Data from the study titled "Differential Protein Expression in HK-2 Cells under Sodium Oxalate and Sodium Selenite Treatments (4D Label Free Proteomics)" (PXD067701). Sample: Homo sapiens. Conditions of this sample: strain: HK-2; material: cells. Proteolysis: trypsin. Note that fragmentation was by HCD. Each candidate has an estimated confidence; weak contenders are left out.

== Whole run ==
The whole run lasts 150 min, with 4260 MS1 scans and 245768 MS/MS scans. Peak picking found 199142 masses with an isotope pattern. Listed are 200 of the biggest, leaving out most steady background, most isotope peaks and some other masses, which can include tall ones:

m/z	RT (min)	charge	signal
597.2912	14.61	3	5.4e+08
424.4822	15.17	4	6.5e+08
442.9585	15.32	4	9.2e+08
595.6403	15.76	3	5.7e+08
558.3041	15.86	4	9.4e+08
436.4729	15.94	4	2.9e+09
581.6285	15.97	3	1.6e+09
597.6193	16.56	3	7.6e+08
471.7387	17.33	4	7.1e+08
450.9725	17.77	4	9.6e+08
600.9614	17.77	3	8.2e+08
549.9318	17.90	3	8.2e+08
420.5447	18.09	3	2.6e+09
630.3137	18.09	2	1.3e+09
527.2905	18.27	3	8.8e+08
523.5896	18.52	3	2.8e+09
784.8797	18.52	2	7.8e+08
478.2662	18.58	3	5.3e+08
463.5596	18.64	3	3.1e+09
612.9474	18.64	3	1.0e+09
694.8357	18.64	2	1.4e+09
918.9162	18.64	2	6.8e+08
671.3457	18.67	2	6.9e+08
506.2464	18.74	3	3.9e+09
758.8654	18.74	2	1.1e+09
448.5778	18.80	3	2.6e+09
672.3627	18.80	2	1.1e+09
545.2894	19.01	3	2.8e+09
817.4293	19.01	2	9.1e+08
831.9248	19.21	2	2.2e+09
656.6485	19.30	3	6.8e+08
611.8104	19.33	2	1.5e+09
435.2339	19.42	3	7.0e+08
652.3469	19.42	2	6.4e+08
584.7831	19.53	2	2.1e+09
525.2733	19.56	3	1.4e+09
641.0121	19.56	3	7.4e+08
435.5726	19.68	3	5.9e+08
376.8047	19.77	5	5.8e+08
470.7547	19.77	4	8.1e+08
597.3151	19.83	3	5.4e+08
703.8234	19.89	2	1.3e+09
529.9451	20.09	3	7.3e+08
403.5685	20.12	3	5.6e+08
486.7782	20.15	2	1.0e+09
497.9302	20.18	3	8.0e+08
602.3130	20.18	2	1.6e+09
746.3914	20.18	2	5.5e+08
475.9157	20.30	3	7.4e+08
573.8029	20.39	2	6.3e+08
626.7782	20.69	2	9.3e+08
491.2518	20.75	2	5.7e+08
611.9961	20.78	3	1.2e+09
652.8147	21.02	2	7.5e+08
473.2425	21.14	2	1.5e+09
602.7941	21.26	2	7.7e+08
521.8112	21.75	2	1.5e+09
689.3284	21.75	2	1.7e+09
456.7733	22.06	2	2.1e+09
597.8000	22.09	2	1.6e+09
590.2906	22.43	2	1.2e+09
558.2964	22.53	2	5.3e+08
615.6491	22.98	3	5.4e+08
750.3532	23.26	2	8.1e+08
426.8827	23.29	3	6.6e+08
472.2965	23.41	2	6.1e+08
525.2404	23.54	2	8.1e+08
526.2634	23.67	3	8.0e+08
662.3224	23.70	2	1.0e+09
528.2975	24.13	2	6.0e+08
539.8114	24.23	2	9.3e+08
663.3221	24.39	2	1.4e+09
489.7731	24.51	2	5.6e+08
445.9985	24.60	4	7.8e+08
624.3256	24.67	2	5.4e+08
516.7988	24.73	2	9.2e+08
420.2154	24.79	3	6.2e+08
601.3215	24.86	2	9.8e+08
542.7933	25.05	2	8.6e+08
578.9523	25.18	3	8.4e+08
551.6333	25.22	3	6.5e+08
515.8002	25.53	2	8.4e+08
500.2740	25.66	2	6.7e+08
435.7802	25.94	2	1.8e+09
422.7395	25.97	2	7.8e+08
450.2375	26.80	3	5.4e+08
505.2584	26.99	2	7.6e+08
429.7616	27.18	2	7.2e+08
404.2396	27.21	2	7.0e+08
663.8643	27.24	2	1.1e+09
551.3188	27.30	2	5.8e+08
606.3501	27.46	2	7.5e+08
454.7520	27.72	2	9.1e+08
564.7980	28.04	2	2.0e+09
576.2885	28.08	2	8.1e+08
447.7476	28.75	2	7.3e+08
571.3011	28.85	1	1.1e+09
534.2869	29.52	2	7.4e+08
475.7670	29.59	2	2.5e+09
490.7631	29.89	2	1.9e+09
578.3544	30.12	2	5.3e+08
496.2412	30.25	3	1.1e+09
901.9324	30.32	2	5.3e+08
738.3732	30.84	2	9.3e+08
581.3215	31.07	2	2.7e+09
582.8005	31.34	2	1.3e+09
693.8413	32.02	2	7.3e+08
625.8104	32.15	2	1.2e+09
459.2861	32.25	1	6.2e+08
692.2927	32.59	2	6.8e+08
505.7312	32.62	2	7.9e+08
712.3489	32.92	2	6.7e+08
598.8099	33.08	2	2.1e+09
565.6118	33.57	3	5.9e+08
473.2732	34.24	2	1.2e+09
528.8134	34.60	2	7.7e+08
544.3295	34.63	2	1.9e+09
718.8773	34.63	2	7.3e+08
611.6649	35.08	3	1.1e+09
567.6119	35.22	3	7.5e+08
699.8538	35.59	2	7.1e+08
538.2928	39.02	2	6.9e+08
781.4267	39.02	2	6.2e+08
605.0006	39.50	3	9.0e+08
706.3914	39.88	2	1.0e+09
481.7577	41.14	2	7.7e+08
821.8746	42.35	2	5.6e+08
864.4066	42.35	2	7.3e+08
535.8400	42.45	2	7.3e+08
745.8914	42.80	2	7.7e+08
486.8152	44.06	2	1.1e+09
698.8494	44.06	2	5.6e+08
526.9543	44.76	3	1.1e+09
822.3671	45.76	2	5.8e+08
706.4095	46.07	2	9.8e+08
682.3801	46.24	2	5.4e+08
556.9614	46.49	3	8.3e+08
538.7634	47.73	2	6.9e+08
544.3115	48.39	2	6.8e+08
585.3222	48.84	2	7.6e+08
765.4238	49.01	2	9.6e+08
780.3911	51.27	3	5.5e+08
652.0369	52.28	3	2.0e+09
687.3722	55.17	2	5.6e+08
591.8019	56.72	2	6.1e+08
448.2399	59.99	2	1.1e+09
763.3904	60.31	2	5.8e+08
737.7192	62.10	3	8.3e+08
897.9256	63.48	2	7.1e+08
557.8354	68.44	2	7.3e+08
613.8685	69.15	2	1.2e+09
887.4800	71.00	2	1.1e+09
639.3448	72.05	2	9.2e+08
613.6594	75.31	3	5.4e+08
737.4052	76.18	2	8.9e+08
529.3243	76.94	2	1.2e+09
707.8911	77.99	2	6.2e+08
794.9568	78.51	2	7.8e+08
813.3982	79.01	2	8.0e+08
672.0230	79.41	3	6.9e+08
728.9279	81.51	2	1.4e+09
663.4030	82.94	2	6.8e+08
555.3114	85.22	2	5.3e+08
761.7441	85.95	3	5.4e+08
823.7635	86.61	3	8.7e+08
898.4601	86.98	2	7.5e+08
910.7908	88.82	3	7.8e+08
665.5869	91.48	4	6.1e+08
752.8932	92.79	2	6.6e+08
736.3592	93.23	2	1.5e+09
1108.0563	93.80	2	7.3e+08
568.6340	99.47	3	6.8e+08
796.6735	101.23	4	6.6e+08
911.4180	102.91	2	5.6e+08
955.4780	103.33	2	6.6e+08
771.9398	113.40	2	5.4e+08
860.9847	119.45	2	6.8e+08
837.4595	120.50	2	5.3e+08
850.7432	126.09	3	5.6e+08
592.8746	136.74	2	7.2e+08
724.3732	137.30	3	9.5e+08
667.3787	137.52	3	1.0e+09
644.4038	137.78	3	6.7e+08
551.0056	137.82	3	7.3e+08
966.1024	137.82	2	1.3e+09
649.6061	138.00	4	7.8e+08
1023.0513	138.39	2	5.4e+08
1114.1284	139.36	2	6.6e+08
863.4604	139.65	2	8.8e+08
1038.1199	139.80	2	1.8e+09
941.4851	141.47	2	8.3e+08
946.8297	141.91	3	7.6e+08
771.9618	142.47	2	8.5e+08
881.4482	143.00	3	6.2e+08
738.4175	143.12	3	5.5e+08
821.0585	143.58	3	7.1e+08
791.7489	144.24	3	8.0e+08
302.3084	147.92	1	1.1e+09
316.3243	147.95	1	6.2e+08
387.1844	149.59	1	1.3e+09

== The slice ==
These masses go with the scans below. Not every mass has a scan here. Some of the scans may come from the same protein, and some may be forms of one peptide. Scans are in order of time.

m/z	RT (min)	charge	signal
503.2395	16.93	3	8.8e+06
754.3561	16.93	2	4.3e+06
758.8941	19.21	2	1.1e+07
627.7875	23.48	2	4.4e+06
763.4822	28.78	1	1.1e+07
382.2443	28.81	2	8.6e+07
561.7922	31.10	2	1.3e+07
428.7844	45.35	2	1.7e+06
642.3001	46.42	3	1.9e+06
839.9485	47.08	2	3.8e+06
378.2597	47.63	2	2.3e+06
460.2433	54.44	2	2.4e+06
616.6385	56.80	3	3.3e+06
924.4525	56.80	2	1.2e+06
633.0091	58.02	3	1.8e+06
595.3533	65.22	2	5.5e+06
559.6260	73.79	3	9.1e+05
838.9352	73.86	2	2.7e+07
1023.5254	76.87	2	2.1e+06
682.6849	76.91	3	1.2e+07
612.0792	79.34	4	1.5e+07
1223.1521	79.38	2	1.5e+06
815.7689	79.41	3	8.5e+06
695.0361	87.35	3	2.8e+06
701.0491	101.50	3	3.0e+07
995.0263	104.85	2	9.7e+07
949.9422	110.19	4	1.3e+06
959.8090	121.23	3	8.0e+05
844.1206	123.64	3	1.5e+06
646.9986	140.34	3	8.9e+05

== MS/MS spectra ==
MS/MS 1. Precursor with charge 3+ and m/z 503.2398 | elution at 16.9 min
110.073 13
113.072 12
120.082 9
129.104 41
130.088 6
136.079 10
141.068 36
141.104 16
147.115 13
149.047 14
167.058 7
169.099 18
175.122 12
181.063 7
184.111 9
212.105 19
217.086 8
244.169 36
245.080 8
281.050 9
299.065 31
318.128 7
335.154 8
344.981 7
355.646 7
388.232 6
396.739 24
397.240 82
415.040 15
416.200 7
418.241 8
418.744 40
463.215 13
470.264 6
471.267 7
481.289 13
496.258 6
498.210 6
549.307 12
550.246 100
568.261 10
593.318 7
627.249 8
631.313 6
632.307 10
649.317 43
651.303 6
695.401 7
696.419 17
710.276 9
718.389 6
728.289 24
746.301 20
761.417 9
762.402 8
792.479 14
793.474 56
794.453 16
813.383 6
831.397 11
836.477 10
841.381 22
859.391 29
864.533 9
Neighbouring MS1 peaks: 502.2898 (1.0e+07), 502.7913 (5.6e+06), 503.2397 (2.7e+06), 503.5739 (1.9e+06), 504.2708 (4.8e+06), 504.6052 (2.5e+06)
Interpretation: EDDRETLVSQC(cam)R
Confidence: almost certain
Competing matches: none close
Source protein: Anillin (ANLN, Q9NQW6)
Ions assigned:
- 175.122: y1
- 217.086: a2
- 245.080: b2
- 318.128: y2-NH3
- 335.154: y2
- 463.215: y3
- 550.246: y4
- 627.249: b5-H2O
- 631.313: y5-H2O
- 649.317: y5
- 728.289: b6-H2O
- 746.301: b6
- 762.402: y6
- 831.397: a7
- 841.381: b7-H2O
- 859.391: b7

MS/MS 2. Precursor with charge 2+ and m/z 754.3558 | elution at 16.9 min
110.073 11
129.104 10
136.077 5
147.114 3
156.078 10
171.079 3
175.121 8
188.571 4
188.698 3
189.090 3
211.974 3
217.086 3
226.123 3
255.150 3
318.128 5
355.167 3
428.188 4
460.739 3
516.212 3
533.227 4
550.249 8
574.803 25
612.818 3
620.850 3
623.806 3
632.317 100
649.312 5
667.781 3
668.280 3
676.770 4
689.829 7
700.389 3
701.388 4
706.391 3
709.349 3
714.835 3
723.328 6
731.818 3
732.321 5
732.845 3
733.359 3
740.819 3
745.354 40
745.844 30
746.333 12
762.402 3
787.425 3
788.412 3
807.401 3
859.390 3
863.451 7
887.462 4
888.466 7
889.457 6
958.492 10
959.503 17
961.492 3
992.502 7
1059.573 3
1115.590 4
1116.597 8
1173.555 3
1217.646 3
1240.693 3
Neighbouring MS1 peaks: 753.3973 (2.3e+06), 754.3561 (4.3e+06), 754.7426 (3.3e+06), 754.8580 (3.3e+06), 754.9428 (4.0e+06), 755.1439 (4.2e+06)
Same neutral mass as scan 1, in a different charge state and at about the same time. The peaks in common include that scan's b7, y1, y4, y5 and y6.
Interpretation: EDDRETLVSQC(cam)R
Confidence: almost certain
Competing matches: none close
Source protein: Anillin (ANLN, Q9NQW6)
Ions assigned:
- 175.121: y1
- 217.086: a2
- 318.128: y2-NH3
- 516.212: b4
- 550.249: y4
- 574.803: y9(2+)
- 623.806: y10-NH3(2+)
- 632.317: y10(2+)
- 649.312: y5
- 689.829: y11(2+)
- 745.354: p-H2O(2+)
- 745.844: p-NH3(2+)
- 762.402: y6
- 859.390: b7
- 863.451: y7
- 992.502: y8
- 1173.555: b10

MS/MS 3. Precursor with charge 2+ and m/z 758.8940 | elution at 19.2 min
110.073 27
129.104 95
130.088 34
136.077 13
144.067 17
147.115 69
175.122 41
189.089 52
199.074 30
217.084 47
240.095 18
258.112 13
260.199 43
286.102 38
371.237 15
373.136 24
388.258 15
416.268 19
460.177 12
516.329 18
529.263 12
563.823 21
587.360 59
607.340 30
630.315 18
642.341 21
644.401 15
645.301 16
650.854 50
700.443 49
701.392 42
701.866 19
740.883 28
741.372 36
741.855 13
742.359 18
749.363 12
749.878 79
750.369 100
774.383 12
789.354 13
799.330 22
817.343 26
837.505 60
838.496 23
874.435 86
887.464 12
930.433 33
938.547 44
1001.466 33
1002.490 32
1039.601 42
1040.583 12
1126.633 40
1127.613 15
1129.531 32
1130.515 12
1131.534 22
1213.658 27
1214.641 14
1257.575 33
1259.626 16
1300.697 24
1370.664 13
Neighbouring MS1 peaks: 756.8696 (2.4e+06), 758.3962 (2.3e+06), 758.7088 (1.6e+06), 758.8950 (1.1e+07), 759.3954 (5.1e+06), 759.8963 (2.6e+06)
Interpretation: DTSSSTTHLAQQLK
Confidence: almost certain
Competing matches: none close
Source protein: Anillin (ANLN, Q9NQW6)
Ions assigned:
- 110.073: H immonium
- 129.104: y1-H2O
- 130.088: y1-NH3
- 147.115: y1
- 189.089: a2
- 199.074: b2-H2O
- 217.084: b2
- 260.199: y2
- 286.102: b3-H2O
- 371.237: y3-NH3
- 373.136: b4-H2O
- 388.258: y3
- 460.177: b5-H2O
- 516.329: y4
- 563.823: y10(2+)
- 587.360: y5
- 607.340: y11(2+)
- 642.341: y12-NH3(2+)
- 650.854: y12(2+)
- 700.443: y6
- 701.392: y13(2+)
- 749.878: p-H2O(2+)
- 750.369: p-NH3(2+)
- 799.330: b8-H2O
- 817.343: b8
- 837.505: y7
- 930.433: b9
- 938.547: y8
- 1001.466: b10
- 1039.601: y9
- 1126.633: y10
- 1129.531: b11
- 1213.658: y11
- 1257.575: b12
- 1300.697: y12
- 1370.664: b13

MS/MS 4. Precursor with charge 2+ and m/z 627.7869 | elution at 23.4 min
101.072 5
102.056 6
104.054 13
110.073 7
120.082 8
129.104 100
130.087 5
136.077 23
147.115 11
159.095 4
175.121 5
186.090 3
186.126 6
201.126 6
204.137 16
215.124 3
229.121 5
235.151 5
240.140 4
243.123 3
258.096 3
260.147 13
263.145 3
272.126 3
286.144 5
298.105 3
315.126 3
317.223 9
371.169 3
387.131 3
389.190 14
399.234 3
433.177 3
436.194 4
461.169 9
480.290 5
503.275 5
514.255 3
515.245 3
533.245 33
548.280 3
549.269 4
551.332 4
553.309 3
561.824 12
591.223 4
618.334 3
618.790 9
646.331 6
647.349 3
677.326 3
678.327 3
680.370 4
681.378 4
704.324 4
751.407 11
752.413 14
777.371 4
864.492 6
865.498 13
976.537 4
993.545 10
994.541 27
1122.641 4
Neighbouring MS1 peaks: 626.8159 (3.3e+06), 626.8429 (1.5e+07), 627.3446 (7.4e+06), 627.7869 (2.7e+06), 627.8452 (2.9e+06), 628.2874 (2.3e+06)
Interpretation: QGEYMIPC(cam)EK
Confidence: almost certain
Competing matches: none close
Source protein: Cathepsin D (CTSD, P07339)
Ions assigned:
- 101.072: a1
- 102.056: E immonium
- 104.054: M immonium
- 129.104: y1-H2O
- 130.087: y1-NH3
- 136.077: Y immonium
- 147.115: y1
- 186.090: b2
- 298.105: b3-NH3
- 389.190: y6(2+)
- 436.194: y3
- 461.169: b4-NH3
- 533.245: y4
- 646.331: y5
- 777.371: y6

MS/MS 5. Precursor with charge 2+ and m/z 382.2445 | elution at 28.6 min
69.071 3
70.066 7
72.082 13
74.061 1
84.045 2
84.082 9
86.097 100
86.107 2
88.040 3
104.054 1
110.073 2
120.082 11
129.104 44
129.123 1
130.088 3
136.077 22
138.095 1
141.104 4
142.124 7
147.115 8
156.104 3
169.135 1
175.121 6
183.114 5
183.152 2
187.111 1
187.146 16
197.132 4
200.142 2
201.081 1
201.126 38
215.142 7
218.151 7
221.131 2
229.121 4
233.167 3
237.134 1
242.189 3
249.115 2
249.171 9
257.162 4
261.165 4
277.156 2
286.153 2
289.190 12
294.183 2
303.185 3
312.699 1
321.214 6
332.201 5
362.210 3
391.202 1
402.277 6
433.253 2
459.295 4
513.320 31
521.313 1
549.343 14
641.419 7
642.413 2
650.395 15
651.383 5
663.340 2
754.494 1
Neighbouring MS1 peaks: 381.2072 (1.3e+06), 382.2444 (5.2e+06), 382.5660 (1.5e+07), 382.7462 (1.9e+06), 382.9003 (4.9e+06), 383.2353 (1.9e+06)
Interpretation: ITFIAAK
Confidence: almost certain
Competing matches: none close
Source protein: Cathepsin D (CTSD, P07339) (or a close relative)
Ions assigned:
- 74.061: T immonium
- 84.082: K-NH3 immonium
- 86.097: L/I immonium
- 120.082: F immonium
- 129.104: y1-H2O
- 130.088: y1-NH3
- 147.115: y1
- 187.146: a2
- 197.132: b2-H2O
- 200.142: y2-H2O
- 201.126: y2-NH3
- 215.142: b2
- 218.151: y2
- 233.167: internal FI-CO
- 261.165: internal FI
- 289.190: y3
- 332.201: internal FIA
- 362.210: b3
- 402.277: y4
- 433.253: internal TFIA
- 549.343: y5
- 650.395: y6

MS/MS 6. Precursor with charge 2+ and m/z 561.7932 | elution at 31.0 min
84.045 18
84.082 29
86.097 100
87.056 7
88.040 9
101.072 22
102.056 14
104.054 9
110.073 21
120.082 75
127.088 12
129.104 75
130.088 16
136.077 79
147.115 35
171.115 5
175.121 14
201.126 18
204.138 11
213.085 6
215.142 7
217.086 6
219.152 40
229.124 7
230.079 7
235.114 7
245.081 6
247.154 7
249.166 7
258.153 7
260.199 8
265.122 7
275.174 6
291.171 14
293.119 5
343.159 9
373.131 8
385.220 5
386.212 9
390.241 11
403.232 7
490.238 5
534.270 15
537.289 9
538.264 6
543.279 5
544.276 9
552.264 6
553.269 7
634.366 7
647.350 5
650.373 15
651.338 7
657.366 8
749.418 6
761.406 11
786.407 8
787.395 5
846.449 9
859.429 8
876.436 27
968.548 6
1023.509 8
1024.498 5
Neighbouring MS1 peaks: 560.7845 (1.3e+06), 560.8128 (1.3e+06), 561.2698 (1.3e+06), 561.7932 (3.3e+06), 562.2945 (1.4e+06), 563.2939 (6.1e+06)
Interpretation: VFDNLMQQK
Confidence: almost certain
Competing matches: none close
Source protein: Cathepsin D (CTSD, P07339)
Ions assigned:
- 84.045: Q-NH3 immonium
- 84.082: K-NH3 immonium
- 86.097: L/I immonium
- 87.056: N immonium
- 88.040: D immonium
- 101.072: Q immonium
- 104.054: M immonium
- 120.082: F immonium
- 129.104: y1-H2O
- 130.088: y1-NH3
- 147.115: y1
- 219.152: a2
- 275.174: y2
- 386.212: y3-NH3
- 403.232: y3
- 490.238: internal FDNL
- 534.270: y4
- 553.269: p-NH3(2+)
- 647.350: y5
- 761.406: y6
- 876.436: y7
- 1023.509: y8

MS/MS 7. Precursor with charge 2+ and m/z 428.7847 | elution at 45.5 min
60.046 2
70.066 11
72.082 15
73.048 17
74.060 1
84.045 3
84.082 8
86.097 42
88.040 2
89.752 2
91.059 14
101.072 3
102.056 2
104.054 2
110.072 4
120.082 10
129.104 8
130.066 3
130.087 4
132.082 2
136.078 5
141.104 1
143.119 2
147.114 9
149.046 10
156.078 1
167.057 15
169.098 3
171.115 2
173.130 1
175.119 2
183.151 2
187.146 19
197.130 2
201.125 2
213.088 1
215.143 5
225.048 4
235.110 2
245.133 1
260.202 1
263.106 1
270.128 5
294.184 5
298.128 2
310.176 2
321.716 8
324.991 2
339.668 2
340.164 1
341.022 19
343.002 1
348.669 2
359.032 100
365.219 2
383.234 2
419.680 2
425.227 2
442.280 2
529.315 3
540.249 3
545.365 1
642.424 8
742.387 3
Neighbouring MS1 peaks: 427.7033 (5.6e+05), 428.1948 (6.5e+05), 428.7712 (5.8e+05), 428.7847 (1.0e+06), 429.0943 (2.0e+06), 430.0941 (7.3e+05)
Interpretation: TLPAITLK
Confidence: more likely than not
Competing matches: none close
Source protein: Cathepsin D (CTSD, P07339), if the peptide is right
Ions assigned:
- 70.066: P immonium
- 74.060: a1
- 84.082: K-NH3 immonium
- 86.097: L/I immonium
- 129.104: y1-H2O
- 130.087: y1-NH3
- 147.114: y1
- 187.146: a2
- 197.130: b2-H2O
- 215.143: b2
- 260.202: y2
- 294.184: b3-H2O
- 321.716: y6(2+)
- 365.219: b4-H2O
- 383.234: b4
- 545.365: y5
- 642.424: y6

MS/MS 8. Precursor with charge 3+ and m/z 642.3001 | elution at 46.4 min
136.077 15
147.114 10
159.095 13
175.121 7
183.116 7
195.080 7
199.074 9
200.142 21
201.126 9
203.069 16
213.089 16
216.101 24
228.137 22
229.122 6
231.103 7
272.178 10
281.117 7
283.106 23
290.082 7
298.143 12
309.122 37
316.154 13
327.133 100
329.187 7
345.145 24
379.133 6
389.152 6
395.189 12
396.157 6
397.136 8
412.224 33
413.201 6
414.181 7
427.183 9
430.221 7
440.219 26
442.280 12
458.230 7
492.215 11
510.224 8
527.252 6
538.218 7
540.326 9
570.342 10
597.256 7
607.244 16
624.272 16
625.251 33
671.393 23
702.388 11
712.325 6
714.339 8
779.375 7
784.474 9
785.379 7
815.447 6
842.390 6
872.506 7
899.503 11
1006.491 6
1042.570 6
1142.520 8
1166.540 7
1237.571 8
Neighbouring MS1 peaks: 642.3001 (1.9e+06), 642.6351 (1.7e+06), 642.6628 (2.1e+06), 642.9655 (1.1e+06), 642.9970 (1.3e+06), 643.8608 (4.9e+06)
Interpretation: IC(cam)EVWAC(cam)NLDEEMKK
Confidence: highly likely
Competing matches: none close
Source protein: CCR4-NOT transcription complex subunit 7 (CNOT7, Q9UIV1)
Ions assigned:
- 147.114: y1
- 159.095: W immonium
- 712.325: y11(2+)
- 779.375: y6
- 1006.491: y8
- 1166.540: y9
- 1237.571: y10

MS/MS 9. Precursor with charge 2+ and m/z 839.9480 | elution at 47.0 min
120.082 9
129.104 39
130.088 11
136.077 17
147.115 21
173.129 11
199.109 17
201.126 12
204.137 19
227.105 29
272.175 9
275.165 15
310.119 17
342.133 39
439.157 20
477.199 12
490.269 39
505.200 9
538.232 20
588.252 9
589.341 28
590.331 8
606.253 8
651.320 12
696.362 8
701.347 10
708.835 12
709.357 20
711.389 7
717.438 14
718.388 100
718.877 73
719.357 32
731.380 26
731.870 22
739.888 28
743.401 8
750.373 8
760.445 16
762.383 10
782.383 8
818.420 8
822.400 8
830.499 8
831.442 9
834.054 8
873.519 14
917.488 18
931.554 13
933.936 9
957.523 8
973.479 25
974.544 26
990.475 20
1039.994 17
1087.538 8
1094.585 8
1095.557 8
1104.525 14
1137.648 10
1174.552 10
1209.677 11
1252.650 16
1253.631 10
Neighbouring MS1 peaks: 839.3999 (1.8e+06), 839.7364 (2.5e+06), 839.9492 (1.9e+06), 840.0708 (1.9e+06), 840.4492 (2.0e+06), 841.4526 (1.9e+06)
Interpretation: LSPEDYTLK(carb)VSQAGK
Confidence: highly likely
Competing matches: none close
Source protein: Cathepsin D (CTSD, P07339)
Ions assigned:
- 129.104: y1-H2O
- 130.088: y1-NH3
- 136.077: Y immonium
- 147.115: y1
- 173.129: a2
- 201.126: b2
- 204.137: y2
- 342.133: internal PED
- 490.269: y5
- 505.200: internal PEDY
- 589.341: y6
- 606.253: internal PEDYT
- 731.380: y13-NH3(2+)
- 739.888: y13(2+)
- 743.401: y7-NH3
- 760.445: y7
- 831.442: p-NH3(2+)
- 873.519: y8
- 1137.648: y10
- 1252.650: y11

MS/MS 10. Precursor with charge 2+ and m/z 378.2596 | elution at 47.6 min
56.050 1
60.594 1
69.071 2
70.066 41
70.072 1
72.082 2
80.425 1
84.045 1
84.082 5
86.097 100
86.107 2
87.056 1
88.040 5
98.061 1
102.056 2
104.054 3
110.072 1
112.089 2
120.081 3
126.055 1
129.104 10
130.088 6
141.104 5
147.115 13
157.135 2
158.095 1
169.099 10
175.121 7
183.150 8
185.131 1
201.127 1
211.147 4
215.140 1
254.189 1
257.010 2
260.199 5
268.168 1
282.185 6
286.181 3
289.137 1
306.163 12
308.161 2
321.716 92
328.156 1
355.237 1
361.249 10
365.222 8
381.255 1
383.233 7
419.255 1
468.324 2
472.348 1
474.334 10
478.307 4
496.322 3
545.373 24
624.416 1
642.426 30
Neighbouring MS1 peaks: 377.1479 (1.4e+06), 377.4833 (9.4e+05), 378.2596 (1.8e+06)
Interpretation: LPAITLK
Confidence: almost certain
Competing matches: none close
Source protein: Cathepsin D (CTSD, P07339)
Ions assigned:
- 70.066: P immonium
- 84.082: K-NH3 immonium
- 86.097: L/I immonium
- 129.104: y1-H2O
- 130.088: y1-NH3
- 141.104: internal PA-CO
- 147.115: y1
- 157.135: internal AI-CO
- 169.099: internal PA
- 183.150: a2
- 185.131: internal AI
- 211.147: b2
- 215.140: internal IT
- 254.189: a3
- 260.199: y2
- 268.168: internal AIT-H2O
- 282.185: b3
- 286.181: internal AIT
- 321.716: y6(2+)
- 361.249: y3
- 383.233: internal PAIT
- 468.324: a5
- 474.334: y4
- 478.307: b5-H2O
- 496.322: b5
- 545.373: y5
- 624.416: y6-H2O
- 642.426: y6

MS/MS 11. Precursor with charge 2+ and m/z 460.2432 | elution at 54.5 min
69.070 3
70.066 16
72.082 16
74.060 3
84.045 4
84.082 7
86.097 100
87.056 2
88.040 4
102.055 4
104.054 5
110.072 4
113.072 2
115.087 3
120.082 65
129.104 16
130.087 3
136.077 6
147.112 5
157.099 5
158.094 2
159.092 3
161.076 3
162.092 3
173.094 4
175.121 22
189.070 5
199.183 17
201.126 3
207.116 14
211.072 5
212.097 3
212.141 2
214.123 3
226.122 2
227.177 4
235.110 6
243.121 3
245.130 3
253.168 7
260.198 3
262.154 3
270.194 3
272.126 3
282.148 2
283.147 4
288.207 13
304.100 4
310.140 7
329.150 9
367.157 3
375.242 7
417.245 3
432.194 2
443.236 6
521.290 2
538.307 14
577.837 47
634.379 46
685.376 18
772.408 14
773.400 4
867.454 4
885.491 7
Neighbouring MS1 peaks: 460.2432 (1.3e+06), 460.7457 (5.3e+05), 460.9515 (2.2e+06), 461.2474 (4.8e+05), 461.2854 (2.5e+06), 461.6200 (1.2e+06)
Interpretation: FSFYLSR
Confidence: almost certain
Competing matches: none close
Source protein: Cathepsin D (CTSD, P07339)
Ions assigned:
- 86.097: L/I immonium
- 120.082: F immonium
- 136.077: Y immonium
- 158.094: y1-NH3
- 175.121: y1
- 201.126: internal LS
- 207.116: a2
- 235.110: b2
- 245.130: y2-NH3
- 262.154: y2
- 375.242: y3
- 538.307: y4
- 685.376: y5
- 772.408: y6

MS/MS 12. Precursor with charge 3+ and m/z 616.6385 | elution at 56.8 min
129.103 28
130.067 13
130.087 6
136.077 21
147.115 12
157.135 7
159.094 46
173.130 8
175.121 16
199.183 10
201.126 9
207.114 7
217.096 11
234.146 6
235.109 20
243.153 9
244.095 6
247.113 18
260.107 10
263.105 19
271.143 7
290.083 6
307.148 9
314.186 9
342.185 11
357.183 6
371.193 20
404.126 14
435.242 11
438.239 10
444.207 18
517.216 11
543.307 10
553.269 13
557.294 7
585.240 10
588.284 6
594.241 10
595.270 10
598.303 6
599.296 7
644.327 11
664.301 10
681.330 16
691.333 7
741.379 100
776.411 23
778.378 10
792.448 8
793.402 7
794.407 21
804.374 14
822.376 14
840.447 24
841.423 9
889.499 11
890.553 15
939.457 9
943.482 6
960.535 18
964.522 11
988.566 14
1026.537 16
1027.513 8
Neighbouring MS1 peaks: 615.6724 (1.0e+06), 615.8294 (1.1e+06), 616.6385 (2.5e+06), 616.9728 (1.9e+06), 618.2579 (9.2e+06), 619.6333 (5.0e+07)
Interpretation: FDTGSSNLWVPSIHC(cam)K
Confidence: almost certain
Competing matches: none close
Source protein: Cathepsin D (CTSD, P07339)
Ions assigned:
- 129.103: y1-H2O
- 130.087: y1-NH3
- 147.115: y1
- 159.094: W immonium
- 235.109: a2
- 263.105: b2
- 307.148: y2
- 371.193: y6(2+)
- 435.242: internal PSIH
- 444.207: y3
- 557.294: y4
- 595.270: internal PSIHC(cam)
- 644.327: y5
- 741.379: y6
- 793.402: y14(2+)
- 822.376: b8
- 840.447: y7
- 1026.537: y8

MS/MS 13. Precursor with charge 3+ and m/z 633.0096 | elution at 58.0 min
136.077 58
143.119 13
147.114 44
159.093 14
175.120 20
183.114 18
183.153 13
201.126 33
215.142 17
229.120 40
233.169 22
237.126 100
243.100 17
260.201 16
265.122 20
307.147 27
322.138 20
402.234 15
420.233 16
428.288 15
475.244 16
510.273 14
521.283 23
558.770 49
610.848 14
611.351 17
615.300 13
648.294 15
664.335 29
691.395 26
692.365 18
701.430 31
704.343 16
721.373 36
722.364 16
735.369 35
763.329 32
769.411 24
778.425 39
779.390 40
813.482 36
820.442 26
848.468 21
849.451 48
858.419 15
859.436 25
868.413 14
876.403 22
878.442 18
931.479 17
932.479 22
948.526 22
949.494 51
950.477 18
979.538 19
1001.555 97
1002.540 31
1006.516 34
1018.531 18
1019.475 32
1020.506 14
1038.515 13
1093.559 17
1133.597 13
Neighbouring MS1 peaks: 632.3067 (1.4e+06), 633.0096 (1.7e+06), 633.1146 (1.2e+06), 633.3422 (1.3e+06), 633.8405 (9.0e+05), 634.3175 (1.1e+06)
Interpretation: QVHLDQVEVASGLTLC(cam)K
Confidence: almost certain
Competing matches: none close
Source protein: Cathepsin D (CTSD, P07339)
Ions assigned:
- 147.114: y1
- 307.147: y2
- 420.233: y3
- 475.244: b8(2+)
- 521.283: y4
- 691.395: y6
- 704.343: b6-NH3
- 721.373: b6
- 778.425: y7
- 820.442: b7
- 849.451: y8
- 931.479: b8-H2O
- 948.526: y9
- 949.494: b8

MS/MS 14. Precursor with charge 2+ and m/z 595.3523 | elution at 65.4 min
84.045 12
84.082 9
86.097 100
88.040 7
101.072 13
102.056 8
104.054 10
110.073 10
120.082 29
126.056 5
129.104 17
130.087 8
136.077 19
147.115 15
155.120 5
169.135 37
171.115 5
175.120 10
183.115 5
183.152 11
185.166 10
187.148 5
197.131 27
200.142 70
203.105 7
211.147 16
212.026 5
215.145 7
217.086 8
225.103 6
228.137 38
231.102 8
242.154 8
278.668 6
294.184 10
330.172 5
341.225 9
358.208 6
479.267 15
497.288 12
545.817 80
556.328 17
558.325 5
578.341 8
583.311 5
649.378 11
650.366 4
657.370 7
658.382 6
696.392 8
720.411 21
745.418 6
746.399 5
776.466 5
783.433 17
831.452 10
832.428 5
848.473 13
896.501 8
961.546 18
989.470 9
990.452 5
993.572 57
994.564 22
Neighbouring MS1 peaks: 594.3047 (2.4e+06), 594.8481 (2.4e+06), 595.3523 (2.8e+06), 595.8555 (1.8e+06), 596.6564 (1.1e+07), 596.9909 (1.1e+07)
Interpretation: VPPISLSTTFK
Confidence: almost certain
Competing matches: none close
Source protein: Cystathionine gamma-lyase (CTH, P32929)
Ions assigned:
- 84.082: K-NH3 immonium
- 86.097: L/I immonium
- 120.082: F immonium
- 129.104: y1-H2O
- 130.087: y1-NH3
- 147.115: y1
- 169.135: a2
- 183.152: internal PI-CO
- 197.131: b2
- 203.105: internal TT
- 211.147: internal PI
- 294.184: b3
- 497.288: y9(2+)
- 545.817: y10(2+)
- 583.311: y5
- 696.392: y6
- 783.433: y7
- 993.572: y9

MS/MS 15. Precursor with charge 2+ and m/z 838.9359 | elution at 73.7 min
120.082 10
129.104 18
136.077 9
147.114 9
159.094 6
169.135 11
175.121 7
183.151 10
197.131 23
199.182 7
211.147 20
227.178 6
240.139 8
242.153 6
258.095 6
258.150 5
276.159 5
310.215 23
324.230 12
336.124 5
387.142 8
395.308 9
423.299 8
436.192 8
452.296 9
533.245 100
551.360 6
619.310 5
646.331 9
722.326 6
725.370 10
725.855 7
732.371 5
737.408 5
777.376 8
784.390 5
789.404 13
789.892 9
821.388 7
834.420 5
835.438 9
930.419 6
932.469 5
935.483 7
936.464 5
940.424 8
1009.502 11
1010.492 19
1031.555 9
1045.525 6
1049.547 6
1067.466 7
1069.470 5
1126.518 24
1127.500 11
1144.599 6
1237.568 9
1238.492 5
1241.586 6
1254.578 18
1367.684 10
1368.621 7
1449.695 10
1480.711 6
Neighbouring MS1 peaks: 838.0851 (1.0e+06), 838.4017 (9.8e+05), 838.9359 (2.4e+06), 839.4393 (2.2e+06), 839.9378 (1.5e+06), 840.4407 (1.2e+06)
Relative to scan 4, this peptide measures about 422.30 Da heavier. Recurring here: scan 4's y1, y3, y4, y5 and y6.
Interpretation: VPLIQGEYMIPC(cam)EK
Confidence: almost certain
Competing matches: none close
Source protein: Cathepsin D (CTSD, P07339)
Ions assigned:
- 129.104: y1-H2O
- 136.077: Y immonium
- 147.114: y1
- 169.135: a2
- 183.151: internal PL-CO
- 197.131: b2
- 199.182: internal LI-CO
- 211.147: internal PL
- 227.178: internal LI
- 242.153: internal IQ
- 258.095: internal PC(cam)
- 258.150: y2-H2O
- 276.159: y2
- 310.215: b3
- 324.230: internal PLI
- 395.308: a4
- 423.299: b4
- 436.192: y3
- 533.245: y4
- 551.360: b5
- 646.331: y5
- 737.408: b7
- 777.376: y6
- 789.404: y13(2+)
- 940.424: y7
- 1069.470: y8
- 1126.518: y9
- 1144.599: b10
- 1254.578: y10
- 1480.711: y12

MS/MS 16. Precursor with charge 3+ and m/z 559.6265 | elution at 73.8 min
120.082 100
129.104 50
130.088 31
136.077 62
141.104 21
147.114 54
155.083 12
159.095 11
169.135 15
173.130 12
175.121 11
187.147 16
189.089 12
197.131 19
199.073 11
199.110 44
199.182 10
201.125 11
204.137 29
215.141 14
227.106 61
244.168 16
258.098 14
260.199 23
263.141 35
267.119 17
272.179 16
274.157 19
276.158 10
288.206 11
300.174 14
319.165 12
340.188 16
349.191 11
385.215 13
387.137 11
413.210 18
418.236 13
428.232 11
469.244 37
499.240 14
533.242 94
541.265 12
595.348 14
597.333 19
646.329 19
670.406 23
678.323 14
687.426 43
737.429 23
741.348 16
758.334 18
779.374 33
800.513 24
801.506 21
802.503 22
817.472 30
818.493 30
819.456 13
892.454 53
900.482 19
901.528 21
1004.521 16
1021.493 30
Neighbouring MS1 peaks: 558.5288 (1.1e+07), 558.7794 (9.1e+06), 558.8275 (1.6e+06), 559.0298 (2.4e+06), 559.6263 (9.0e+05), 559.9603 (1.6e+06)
The same neutral mass as scan 15, in a different charge state and at about the same time. Shared peaks include that scan's b2, y1, y2, y4 and y5.
Interpretation: VPLIQGEYMIPC(cam)EK
Confidence: almost certain
Competing matches: none close
Source protein: Cathepsin D (CTSD, P07339)
Ions assigned:
- 129.104: y1-H2O
- 130.088: y1-NH3
- 136.077: Y immonium
- 147.114: y1
- 169.135: a2
- 197.131: b2
- 276.158: y2
- 387.137: internal PC(cam)E
- 533.242: y4
- 646.329: y5
- 737.429: b7
- 900.482: b8

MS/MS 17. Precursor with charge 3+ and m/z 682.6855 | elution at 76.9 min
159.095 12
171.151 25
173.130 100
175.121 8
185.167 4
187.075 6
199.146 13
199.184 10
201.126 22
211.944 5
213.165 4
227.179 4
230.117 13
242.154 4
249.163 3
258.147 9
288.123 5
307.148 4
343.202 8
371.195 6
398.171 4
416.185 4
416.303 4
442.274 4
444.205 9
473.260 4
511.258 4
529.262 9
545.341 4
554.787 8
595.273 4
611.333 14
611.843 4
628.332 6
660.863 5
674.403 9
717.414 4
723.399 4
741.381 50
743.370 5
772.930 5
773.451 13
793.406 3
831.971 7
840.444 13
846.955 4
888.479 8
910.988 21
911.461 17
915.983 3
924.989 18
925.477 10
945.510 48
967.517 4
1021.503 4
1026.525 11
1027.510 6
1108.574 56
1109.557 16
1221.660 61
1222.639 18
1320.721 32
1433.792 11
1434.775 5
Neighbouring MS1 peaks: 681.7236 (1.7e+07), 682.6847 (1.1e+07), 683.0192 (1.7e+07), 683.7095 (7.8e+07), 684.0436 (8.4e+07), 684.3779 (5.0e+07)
Against scan 12, this peptide measures about 198.14 Da heavier. Shared peaks include scan 12's y2, y3, y6, y6(2+), y7, y8 and y14(2+).
Interpretation: VVFDTGSSNLWVPSIHC(cam)K
Confidence: highly likely
Competing matches: none close
Source protein: Cathepsin D (CTSD, P07339)
Ions assigned:
- 159.095: W immonium
- 171.151: a2
- 199.146: b2
- 307.148: y2
- 371.195: y6(2+)
- 444.205: y3
- 741.381: y6
- 793.406: y14(2+)
- 840.444: y7
- 1026.525: y8

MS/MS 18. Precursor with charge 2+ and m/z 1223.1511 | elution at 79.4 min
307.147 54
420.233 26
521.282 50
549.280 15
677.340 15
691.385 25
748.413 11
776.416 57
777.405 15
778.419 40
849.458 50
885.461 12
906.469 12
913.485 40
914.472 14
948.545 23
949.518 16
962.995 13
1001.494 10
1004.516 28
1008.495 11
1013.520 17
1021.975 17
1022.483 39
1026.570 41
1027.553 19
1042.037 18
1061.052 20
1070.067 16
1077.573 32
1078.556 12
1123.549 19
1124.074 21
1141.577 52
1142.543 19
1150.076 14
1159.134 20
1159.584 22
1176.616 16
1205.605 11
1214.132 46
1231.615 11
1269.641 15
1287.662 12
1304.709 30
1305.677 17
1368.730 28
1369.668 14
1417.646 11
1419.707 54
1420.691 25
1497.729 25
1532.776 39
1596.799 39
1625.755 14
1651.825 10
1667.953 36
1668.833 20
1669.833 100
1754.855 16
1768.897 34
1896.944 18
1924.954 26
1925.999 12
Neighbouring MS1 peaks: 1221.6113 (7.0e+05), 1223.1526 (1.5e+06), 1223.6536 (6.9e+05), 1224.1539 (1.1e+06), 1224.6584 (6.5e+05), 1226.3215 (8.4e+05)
Compared with scan 13, this peptide measures about 548.28 Da heavier. Recurring here: that scan's y2, y3, y4, y6, y7 and y8. Moved by the same mass: scan 13's b6 to 1269.641 (b10 here), b7 to 1368.730 (b11 here).
Interpretation: KAYWQVHLDQVEVASGLTLC(cam)K
Confidence: almost certain
Competing matches: none close
Source protein: Cathepsin D (CTSD, P07339)
Ions assigned:
- 307.147: y2
- 420.233: y3
- 521.282: y4
- 549.280: b4
- 677.340: b5
- 691.385: y6
- 748.413: a6
- 776.416: b6
- 778.419: y7
- 849.458: y8
- 906.469: b16(2+)
- 913.485: b7
- 962.995: b17(2+)
- 1004.516: b18-H2O(2+)
- 1013.520: b18(2+)
- 1026.570: b8
- 1042.037: y18(2+)
- 1061.052: b19-H2O(2+)
- 1070.067: b19(2+)
- 1077.573: y10
- 1123.549: y19(2+)
- 1141.577: b9
- 1150.076: b20(2+)
- 1159.584: y11-NH3
- 1176.616: y11
- 1214.132: p-H2O(2+)
- 1269.641: b10
- 1287.662: y12-NH3
- 1304.709: y12
- 1368.730: b11
- 1419.707: y13
- 1497.729: b12
- 1532.776: y14
- 1596.799: b13
- 1651.825: y15-H2O
- 1669.833: y15
- 1754.855: b15
- 1768.897: y16
- 1924.954: b17

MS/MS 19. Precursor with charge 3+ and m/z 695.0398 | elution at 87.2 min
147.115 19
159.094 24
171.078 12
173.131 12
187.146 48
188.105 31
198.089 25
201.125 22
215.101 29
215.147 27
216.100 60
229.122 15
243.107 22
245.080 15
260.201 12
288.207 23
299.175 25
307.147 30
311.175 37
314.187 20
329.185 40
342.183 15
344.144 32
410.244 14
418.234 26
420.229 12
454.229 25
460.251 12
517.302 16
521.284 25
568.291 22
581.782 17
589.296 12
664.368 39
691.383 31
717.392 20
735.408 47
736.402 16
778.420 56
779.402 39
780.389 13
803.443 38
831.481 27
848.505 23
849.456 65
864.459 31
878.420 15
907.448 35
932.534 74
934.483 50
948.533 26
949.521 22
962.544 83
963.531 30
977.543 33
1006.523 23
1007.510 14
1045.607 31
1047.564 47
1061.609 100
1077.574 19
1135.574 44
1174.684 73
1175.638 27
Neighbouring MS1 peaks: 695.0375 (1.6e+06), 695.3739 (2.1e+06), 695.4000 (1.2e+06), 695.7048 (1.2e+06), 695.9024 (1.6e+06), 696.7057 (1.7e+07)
Relative to scan 13, the neutral mass is about 186.09 Da heavier. Recurring here: scan 13's y1, y2, y3, y4, y6, y7, y8 and y9. Moved by the same mass, divided by the ion's charge: that scan's b6 to 907.448 (b7 here), b7 to 1006.523 (b8 here), b8 to 1135.574 (b9 here), b8(2+) to 568.291 (b9(2+) here).
Interpretation: WQVHLDQVEVASGLTLC(cam)K
Confidence: highly likely
Competing matches: none close
Source protein: Cathepsin D (CTSD, P07339)
Ions assigned:
- 147.115: y1
- 159.094: W immonium
- 198.089: internal ASG-H2O
- 216.100: internal ASG
- 307.147: y2
- 329.185: internal ASGL
- 420.229: y3
- 454.229: b7(2+)
- 521.284: y4
- 568.291: b9(2+)
- 664.368: b5
- 691.383: y6
- 778.420: y7
- 779.402: b6
- 849.456: y8
- 907.448: b7
- 948.533: y9
- 1006.523: b8
- 1077.574: y10
- 1135.574: b9

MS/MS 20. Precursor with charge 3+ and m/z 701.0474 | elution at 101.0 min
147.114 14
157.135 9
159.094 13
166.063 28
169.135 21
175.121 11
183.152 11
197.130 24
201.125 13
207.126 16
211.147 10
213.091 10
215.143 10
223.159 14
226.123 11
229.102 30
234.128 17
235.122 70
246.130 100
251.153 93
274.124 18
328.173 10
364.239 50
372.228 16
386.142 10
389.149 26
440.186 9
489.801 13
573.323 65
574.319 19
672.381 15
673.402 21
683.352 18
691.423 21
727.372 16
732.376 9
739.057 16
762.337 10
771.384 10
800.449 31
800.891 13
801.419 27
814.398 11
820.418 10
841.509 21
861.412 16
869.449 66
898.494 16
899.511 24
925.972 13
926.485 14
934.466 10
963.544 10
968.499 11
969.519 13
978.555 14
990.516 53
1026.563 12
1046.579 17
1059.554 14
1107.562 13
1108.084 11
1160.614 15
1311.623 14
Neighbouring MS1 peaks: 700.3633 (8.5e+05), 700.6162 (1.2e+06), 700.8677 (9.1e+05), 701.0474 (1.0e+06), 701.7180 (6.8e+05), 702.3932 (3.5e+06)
Interpretation: LHIPVMVDEVVHC(cam)LSPQK
Confidence: highly likely
Competing matches: none close
Source protein: 12S rRNA N(4)-cytidine methyltransferase METTL15 (METTL15, A6NJ78) (or a close relative)
Ions assigned:
- 147.114: y1
- 223.159: a2
- 251.153: b2
- 328.173: internal PVM
- 364.239: b3
- 372.228: y3
- 673.402: b6-H2O
- 732.376: y6
- 771.384: y13(2+)
- 869.449: y15(2+)
- 968.499: y8

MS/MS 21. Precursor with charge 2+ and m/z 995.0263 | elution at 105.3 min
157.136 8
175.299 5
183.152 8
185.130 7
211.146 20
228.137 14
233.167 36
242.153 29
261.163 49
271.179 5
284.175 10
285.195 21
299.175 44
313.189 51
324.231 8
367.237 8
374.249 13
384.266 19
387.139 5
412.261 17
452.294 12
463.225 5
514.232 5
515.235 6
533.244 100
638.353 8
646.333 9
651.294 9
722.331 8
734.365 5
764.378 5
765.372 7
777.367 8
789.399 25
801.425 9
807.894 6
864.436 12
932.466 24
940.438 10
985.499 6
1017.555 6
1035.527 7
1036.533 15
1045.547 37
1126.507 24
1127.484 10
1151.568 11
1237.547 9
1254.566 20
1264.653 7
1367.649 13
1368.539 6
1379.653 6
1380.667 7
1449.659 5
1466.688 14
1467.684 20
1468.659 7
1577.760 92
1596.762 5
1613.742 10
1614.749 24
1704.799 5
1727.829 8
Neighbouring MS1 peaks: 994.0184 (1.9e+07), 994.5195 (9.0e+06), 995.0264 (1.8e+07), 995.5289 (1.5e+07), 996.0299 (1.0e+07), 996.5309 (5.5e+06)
Relative to scan 15, this peptide measures about 312.18 Da heavier. Shared peaks include scan 15's y4, y5, y6, y7, y9, y10 and y13(2+).
Interpretation: AIGAVPLIQGEYMIPC(cam)EK
Confidence: almost certain
Competing matches: none close
Source protein: Cathepsin D (CTSD, P07339)
Ions assigned:
- 157.136: a2
- 183.152: internal PL-CO
- 185.130: b2
- 211.146: internal PL
- 228.137: internal GAV
- 242.153: b3
- 285.195: a4
- 299.175: internal IQG
- 313.189: b4
- 324.231: internal PLI
- 384.266: a5
- 387.139: internal PC(cam)E
- 412.261: b5
- 452.294: internal PLIQ
- 515.235: y4-H2O
- 533.244: y4
- 646.333: y5
- 777.367: y6
- 789.399: y13(2+)
- 940.438: y7
- 1126.507: y9
- 1237.547: y10-NH3
- 1254.566: y10
- 1367.649: y11

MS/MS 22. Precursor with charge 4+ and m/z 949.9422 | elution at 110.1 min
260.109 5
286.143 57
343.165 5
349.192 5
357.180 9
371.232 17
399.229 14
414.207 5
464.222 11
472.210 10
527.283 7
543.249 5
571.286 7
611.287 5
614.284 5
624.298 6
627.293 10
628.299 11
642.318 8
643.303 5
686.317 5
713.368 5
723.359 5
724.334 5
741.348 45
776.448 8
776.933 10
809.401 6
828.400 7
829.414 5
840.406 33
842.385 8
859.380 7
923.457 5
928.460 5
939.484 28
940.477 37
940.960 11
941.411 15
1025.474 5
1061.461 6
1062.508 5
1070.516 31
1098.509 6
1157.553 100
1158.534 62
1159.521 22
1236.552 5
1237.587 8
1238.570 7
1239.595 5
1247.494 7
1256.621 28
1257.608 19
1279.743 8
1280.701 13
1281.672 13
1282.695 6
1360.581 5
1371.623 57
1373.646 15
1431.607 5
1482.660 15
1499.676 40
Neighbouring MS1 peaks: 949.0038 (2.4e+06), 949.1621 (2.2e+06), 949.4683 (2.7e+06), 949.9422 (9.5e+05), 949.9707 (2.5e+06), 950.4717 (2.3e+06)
Interpretation: MQELNNEINMQQTVIYQASQALNC(cam)C(cam)VDEEHGK via the M+2 peak
Confidence: about even
Competing matches: none close
Source protein: Anillin (ANLN, Q9NQW6), if the peptide is right
Ions assigned:
- 260.109: b2
- 859.380: y15(2+)
- 1098.509: y28(3+)
- 1247.494: y10
- 1360.581: y11
- 1431.607: y12

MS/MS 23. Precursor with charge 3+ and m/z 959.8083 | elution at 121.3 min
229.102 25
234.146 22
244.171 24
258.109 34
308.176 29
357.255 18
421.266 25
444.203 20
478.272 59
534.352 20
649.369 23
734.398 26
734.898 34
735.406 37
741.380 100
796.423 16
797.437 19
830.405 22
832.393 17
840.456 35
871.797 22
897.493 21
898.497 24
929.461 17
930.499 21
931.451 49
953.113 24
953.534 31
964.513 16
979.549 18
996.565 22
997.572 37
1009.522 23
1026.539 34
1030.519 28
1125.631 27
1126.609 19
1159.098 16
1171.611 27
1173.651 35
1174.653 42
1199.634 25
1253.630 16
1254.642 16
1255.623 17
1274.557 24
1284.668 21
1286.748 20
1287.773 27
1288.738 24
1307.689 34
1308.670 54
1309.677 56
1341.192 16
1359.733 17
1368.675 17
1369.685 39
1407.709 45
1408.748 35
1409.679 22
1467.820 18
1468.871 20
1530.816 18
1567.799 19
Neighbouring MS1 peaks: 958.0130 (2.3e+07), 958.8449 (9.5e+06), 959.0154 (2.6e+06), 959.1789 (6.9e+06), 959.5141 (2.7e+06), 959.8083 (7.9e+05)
Compared with scan 17, this peptide measures about 831.37 Da heavier. The peaks in common include that scan's y3, y6, y7 and y8. Shifted by that mass: that scan's b2 to 1030.519 (b9 here).
Interpretation: TPPQC(cam)FTVVFDTGSSNLWVPSIHC(cam)K
Confidence: highly likely
Competing matches: none close
Source protein: Cathepsin D (CTSD, P07339)
Ions assigned:
- 444.203: y3
- 741.380: y6
- 832.393: b7
- 840.456: y7
- 931.451: b8
- 1009.522: y8-NH3
- 1026.539: y8
- 1030.519: b9
- 1567.799: y14-H2O

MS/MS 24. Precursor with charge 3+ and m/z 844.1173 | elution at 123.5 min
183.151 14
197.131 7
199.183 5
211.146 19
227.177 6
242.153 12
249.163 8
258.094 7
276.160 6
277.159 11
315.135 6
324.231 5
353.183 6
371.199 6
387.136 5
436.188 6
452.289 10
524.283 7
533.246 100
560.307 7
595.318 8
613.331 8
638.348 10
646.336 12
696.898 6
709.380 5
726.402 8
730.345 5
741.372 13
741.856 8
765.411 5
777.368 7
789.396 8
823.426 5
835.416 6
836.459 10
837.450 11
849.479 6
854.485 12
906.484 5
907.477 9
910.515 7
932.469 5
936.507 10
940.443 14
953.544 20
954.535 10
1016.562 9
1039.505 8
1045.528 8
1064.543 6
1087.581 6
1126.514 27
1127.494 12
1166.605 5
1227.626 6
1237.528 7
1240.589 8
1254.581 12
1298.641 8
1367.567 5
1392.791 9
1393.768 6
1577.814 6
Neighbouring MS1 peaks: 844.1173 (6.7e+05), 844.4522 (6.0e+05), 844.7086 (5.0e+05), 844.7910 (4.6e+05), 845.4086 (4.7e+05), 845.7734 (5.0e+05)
Interpretation: ELQK(carb)AIGAVPLIQGEYMIPC(cam)EK
Confidence: about even
Competing matches: none close
Source protein: Cathepsin D (CTSD, P07339), if the peptide is right
Ions assigned:
- 183.151: internal PL-CO
- 197.131: internal VP
- 199.183: internal LI-CO
- 211.146: internal PL
- 227.177: internal LI
- 242.153: internal LQ
- 258.094: internal PC(cam)
- 276.160: y2
- 315.135: internal QGE
- 324.231: internal PLI
- 353.183: b3-H2O
- 371.199: b3
- 387.136: internal PC(cam)E
- 436.188: y3
- 452.289: internal PLIQ
- 524.283: b4-H2O
- 533.246: y4
- 595.318: b5-H2O
- 613.331: b5
- 646.336: y5
- 709.380: b6-NH3
- 726.402: b6
- 765.411: b7-H2O
- 777.368: y6
- 789.396: y13(2+)
- 836.459: b8-H2O
- 837.450: b8-NH3
- 854.485: b8
- 936.507: b9-NH3
- 940.443: y7
- 953.544: b9
- 1126.514: y9
- 1237.528: y10-NH3
- 1254.581: y10
- 1577.814: y13

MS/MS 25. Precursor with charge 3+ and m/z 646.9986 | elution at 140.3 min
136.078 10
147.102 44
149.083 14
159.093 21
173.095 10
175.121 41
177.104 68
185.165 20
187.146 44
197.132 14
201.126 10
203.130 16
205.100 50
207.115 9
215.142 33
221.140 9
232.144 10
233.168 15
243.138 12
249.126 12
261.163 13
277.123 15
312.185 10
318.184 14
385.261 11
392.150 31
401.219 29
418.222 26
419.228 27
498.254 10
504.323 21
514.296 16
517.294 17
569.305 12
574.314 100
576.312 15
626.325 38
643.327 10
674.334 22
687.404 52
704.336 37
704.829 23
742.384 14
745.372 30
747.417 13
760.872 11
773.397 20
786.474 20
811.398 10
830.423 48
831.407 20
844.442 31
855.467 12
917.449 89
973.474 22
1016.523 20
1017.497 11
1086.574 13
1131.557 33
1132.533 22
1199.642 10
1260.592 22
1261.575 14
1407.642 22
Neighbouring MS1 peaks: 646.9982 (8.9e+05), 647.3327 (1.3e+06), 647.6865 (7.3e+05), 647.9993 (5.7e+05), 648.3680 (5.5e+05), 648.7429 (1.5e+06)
Interpretation: GFLTIFEDVSGFGAWHR
Confidence: almost certain
Competing matches: none close
Source protein: Anillin (ANLN, Q9NQW6)
Ions assigned:
- 159.093: W immonium
- 175.121: y1
- 177.104: a2
- 205.100: b2
- 312.185: y2
- 318.184: b3
- 392.150: internal FED
- 401.219: b4-H2O
- 419.228: b4
- 498.254: y3
- 569.305: y4
- 626.325: y5
- 704.336: y12(2+)
- 760.872: y13(2+)
- 773.397: y6
- 811.398: y14(2+)
- 830.423: y7
- 917.449: y8
- 1016.523: y9
- 1131.557: y10
- 1260.592: y11
- 1407.642: y12
Likely also present: GVNEC(cam)DIESFVLGVWGR, 3+, precursor 646.32. Ions: y2 232.144, y3 418.222, y4 517.294, y5 574.314, y6 687.404, y7 786.474

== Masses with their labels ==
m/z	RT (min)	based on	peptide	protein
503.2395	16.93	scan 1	EDDRETLVSQC(cam)R	ANLN
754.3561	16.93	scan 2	EDDRETLVSQC(cam)R	ANLN
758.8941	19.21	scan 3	DTSSSTTHLAQQLK	ANLN
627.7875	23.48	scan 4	QGEYMIPC(cam)EK	CTSD
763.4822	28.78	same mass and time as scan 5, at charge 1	ITFIAAK	CTSD (or a close relative)
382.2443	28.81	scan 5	ITFIAAK	CTSD (or a close relative)
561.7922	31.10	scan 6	VFDNLMQQK	CTSD
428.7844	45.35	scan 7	TLPAITLK (uncertain)	CTSD, if the peptide is right
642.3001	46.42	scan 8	IC(cam)EVWAC(cam)NLDEEMKK	CNOT7
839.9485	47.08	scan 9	LSPEDYTLK(carb)VSQAGK	CTSD
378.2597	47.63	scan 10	LPAITLK	CTSD
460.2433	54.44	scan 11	FSFYLSR	CTSD
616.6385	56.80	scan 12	FDTGSSNLWVPSIHC(cam)K	CTSD
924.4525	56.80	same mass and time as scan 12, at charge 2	FDTGSSNLWVPSIHC(cam)K	CTSD
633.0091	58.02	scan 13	QVHLDQVEVASGLTLC(cam)K	CTSD
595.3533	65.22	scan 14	VPPISLSTTFK	CTH
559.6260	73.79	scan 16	VPLIQGEYMIPC(cam)EK	CTSD
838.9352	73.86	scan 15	VPLIQGEYMIPC(cam)EK	CTSD
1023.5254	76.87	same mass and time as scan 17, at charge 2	VVFDTGSSNLWVPSIHC(cam)K	CTSD
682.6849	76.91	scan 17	VVFDTGSSNLWVPSIHC(cam)K	CTSD
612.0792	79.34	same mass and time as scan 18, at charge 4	KAYWQVHLDQVEVASGLTLC(cam)K	CTSD
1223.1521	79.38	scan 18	KAYWQVHLDQVEVASGLTLC(cam)K	CTSD
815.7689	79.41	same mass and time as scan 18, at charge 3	KAYWQVHLDQVEVASGLTLC(cam)K	CTSD
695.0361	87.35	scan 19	WQVHLDQVEVASGLTLC(cam)K	CTSD
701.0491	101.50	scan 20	LHIPVMVDEVVHC(cam)LSPQK	METTL15 (or a close relative)
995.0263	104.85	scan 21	AIGAVPLIQGEYMIPC(cam)EK	CTSD
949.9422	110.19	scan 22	MQELNNEINMQQTVIYQASQALNC(cam)C(cam)VDEEHGK via the M+2 peak (uncertain)	ANLN, if the peptide is right
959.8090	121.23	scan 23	TPPQC(cam)FTVVFDTGSSNLWVPSIHC(cam)K	CTSD
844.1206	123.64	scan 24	ELQK(carb)AIGAVPLIQGEYMIPC(cam)EK (only a guess)	CTSD, if the peptide is right
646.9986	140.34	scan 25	GFLTIFEDVSGFGAWHR	ANLN

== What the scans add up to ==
- Scans 1, 2, 3 and 25: 3 peptides of Anillin (ANLN, Q9NQW6). These scans cover residues 415-428, 988-1004 and 1066-1077 of its 1124 residues. Scan 22 may belong here too.
- Scans 4, 5, 6, 9, 10, 11, 12, 13, 15, 16, 17, 18, 19, 21 and 23: 14 peptides of Cathepsin D (CTSD, P07339). These scans cover residues 87-111, 188-194, 214-222, 229-235, 267-287, 314-331, 335-341 and 349-363 of its 412 residues. 1 of the peptides could also come from a close relative. Scans 7 and 24 may belong here too.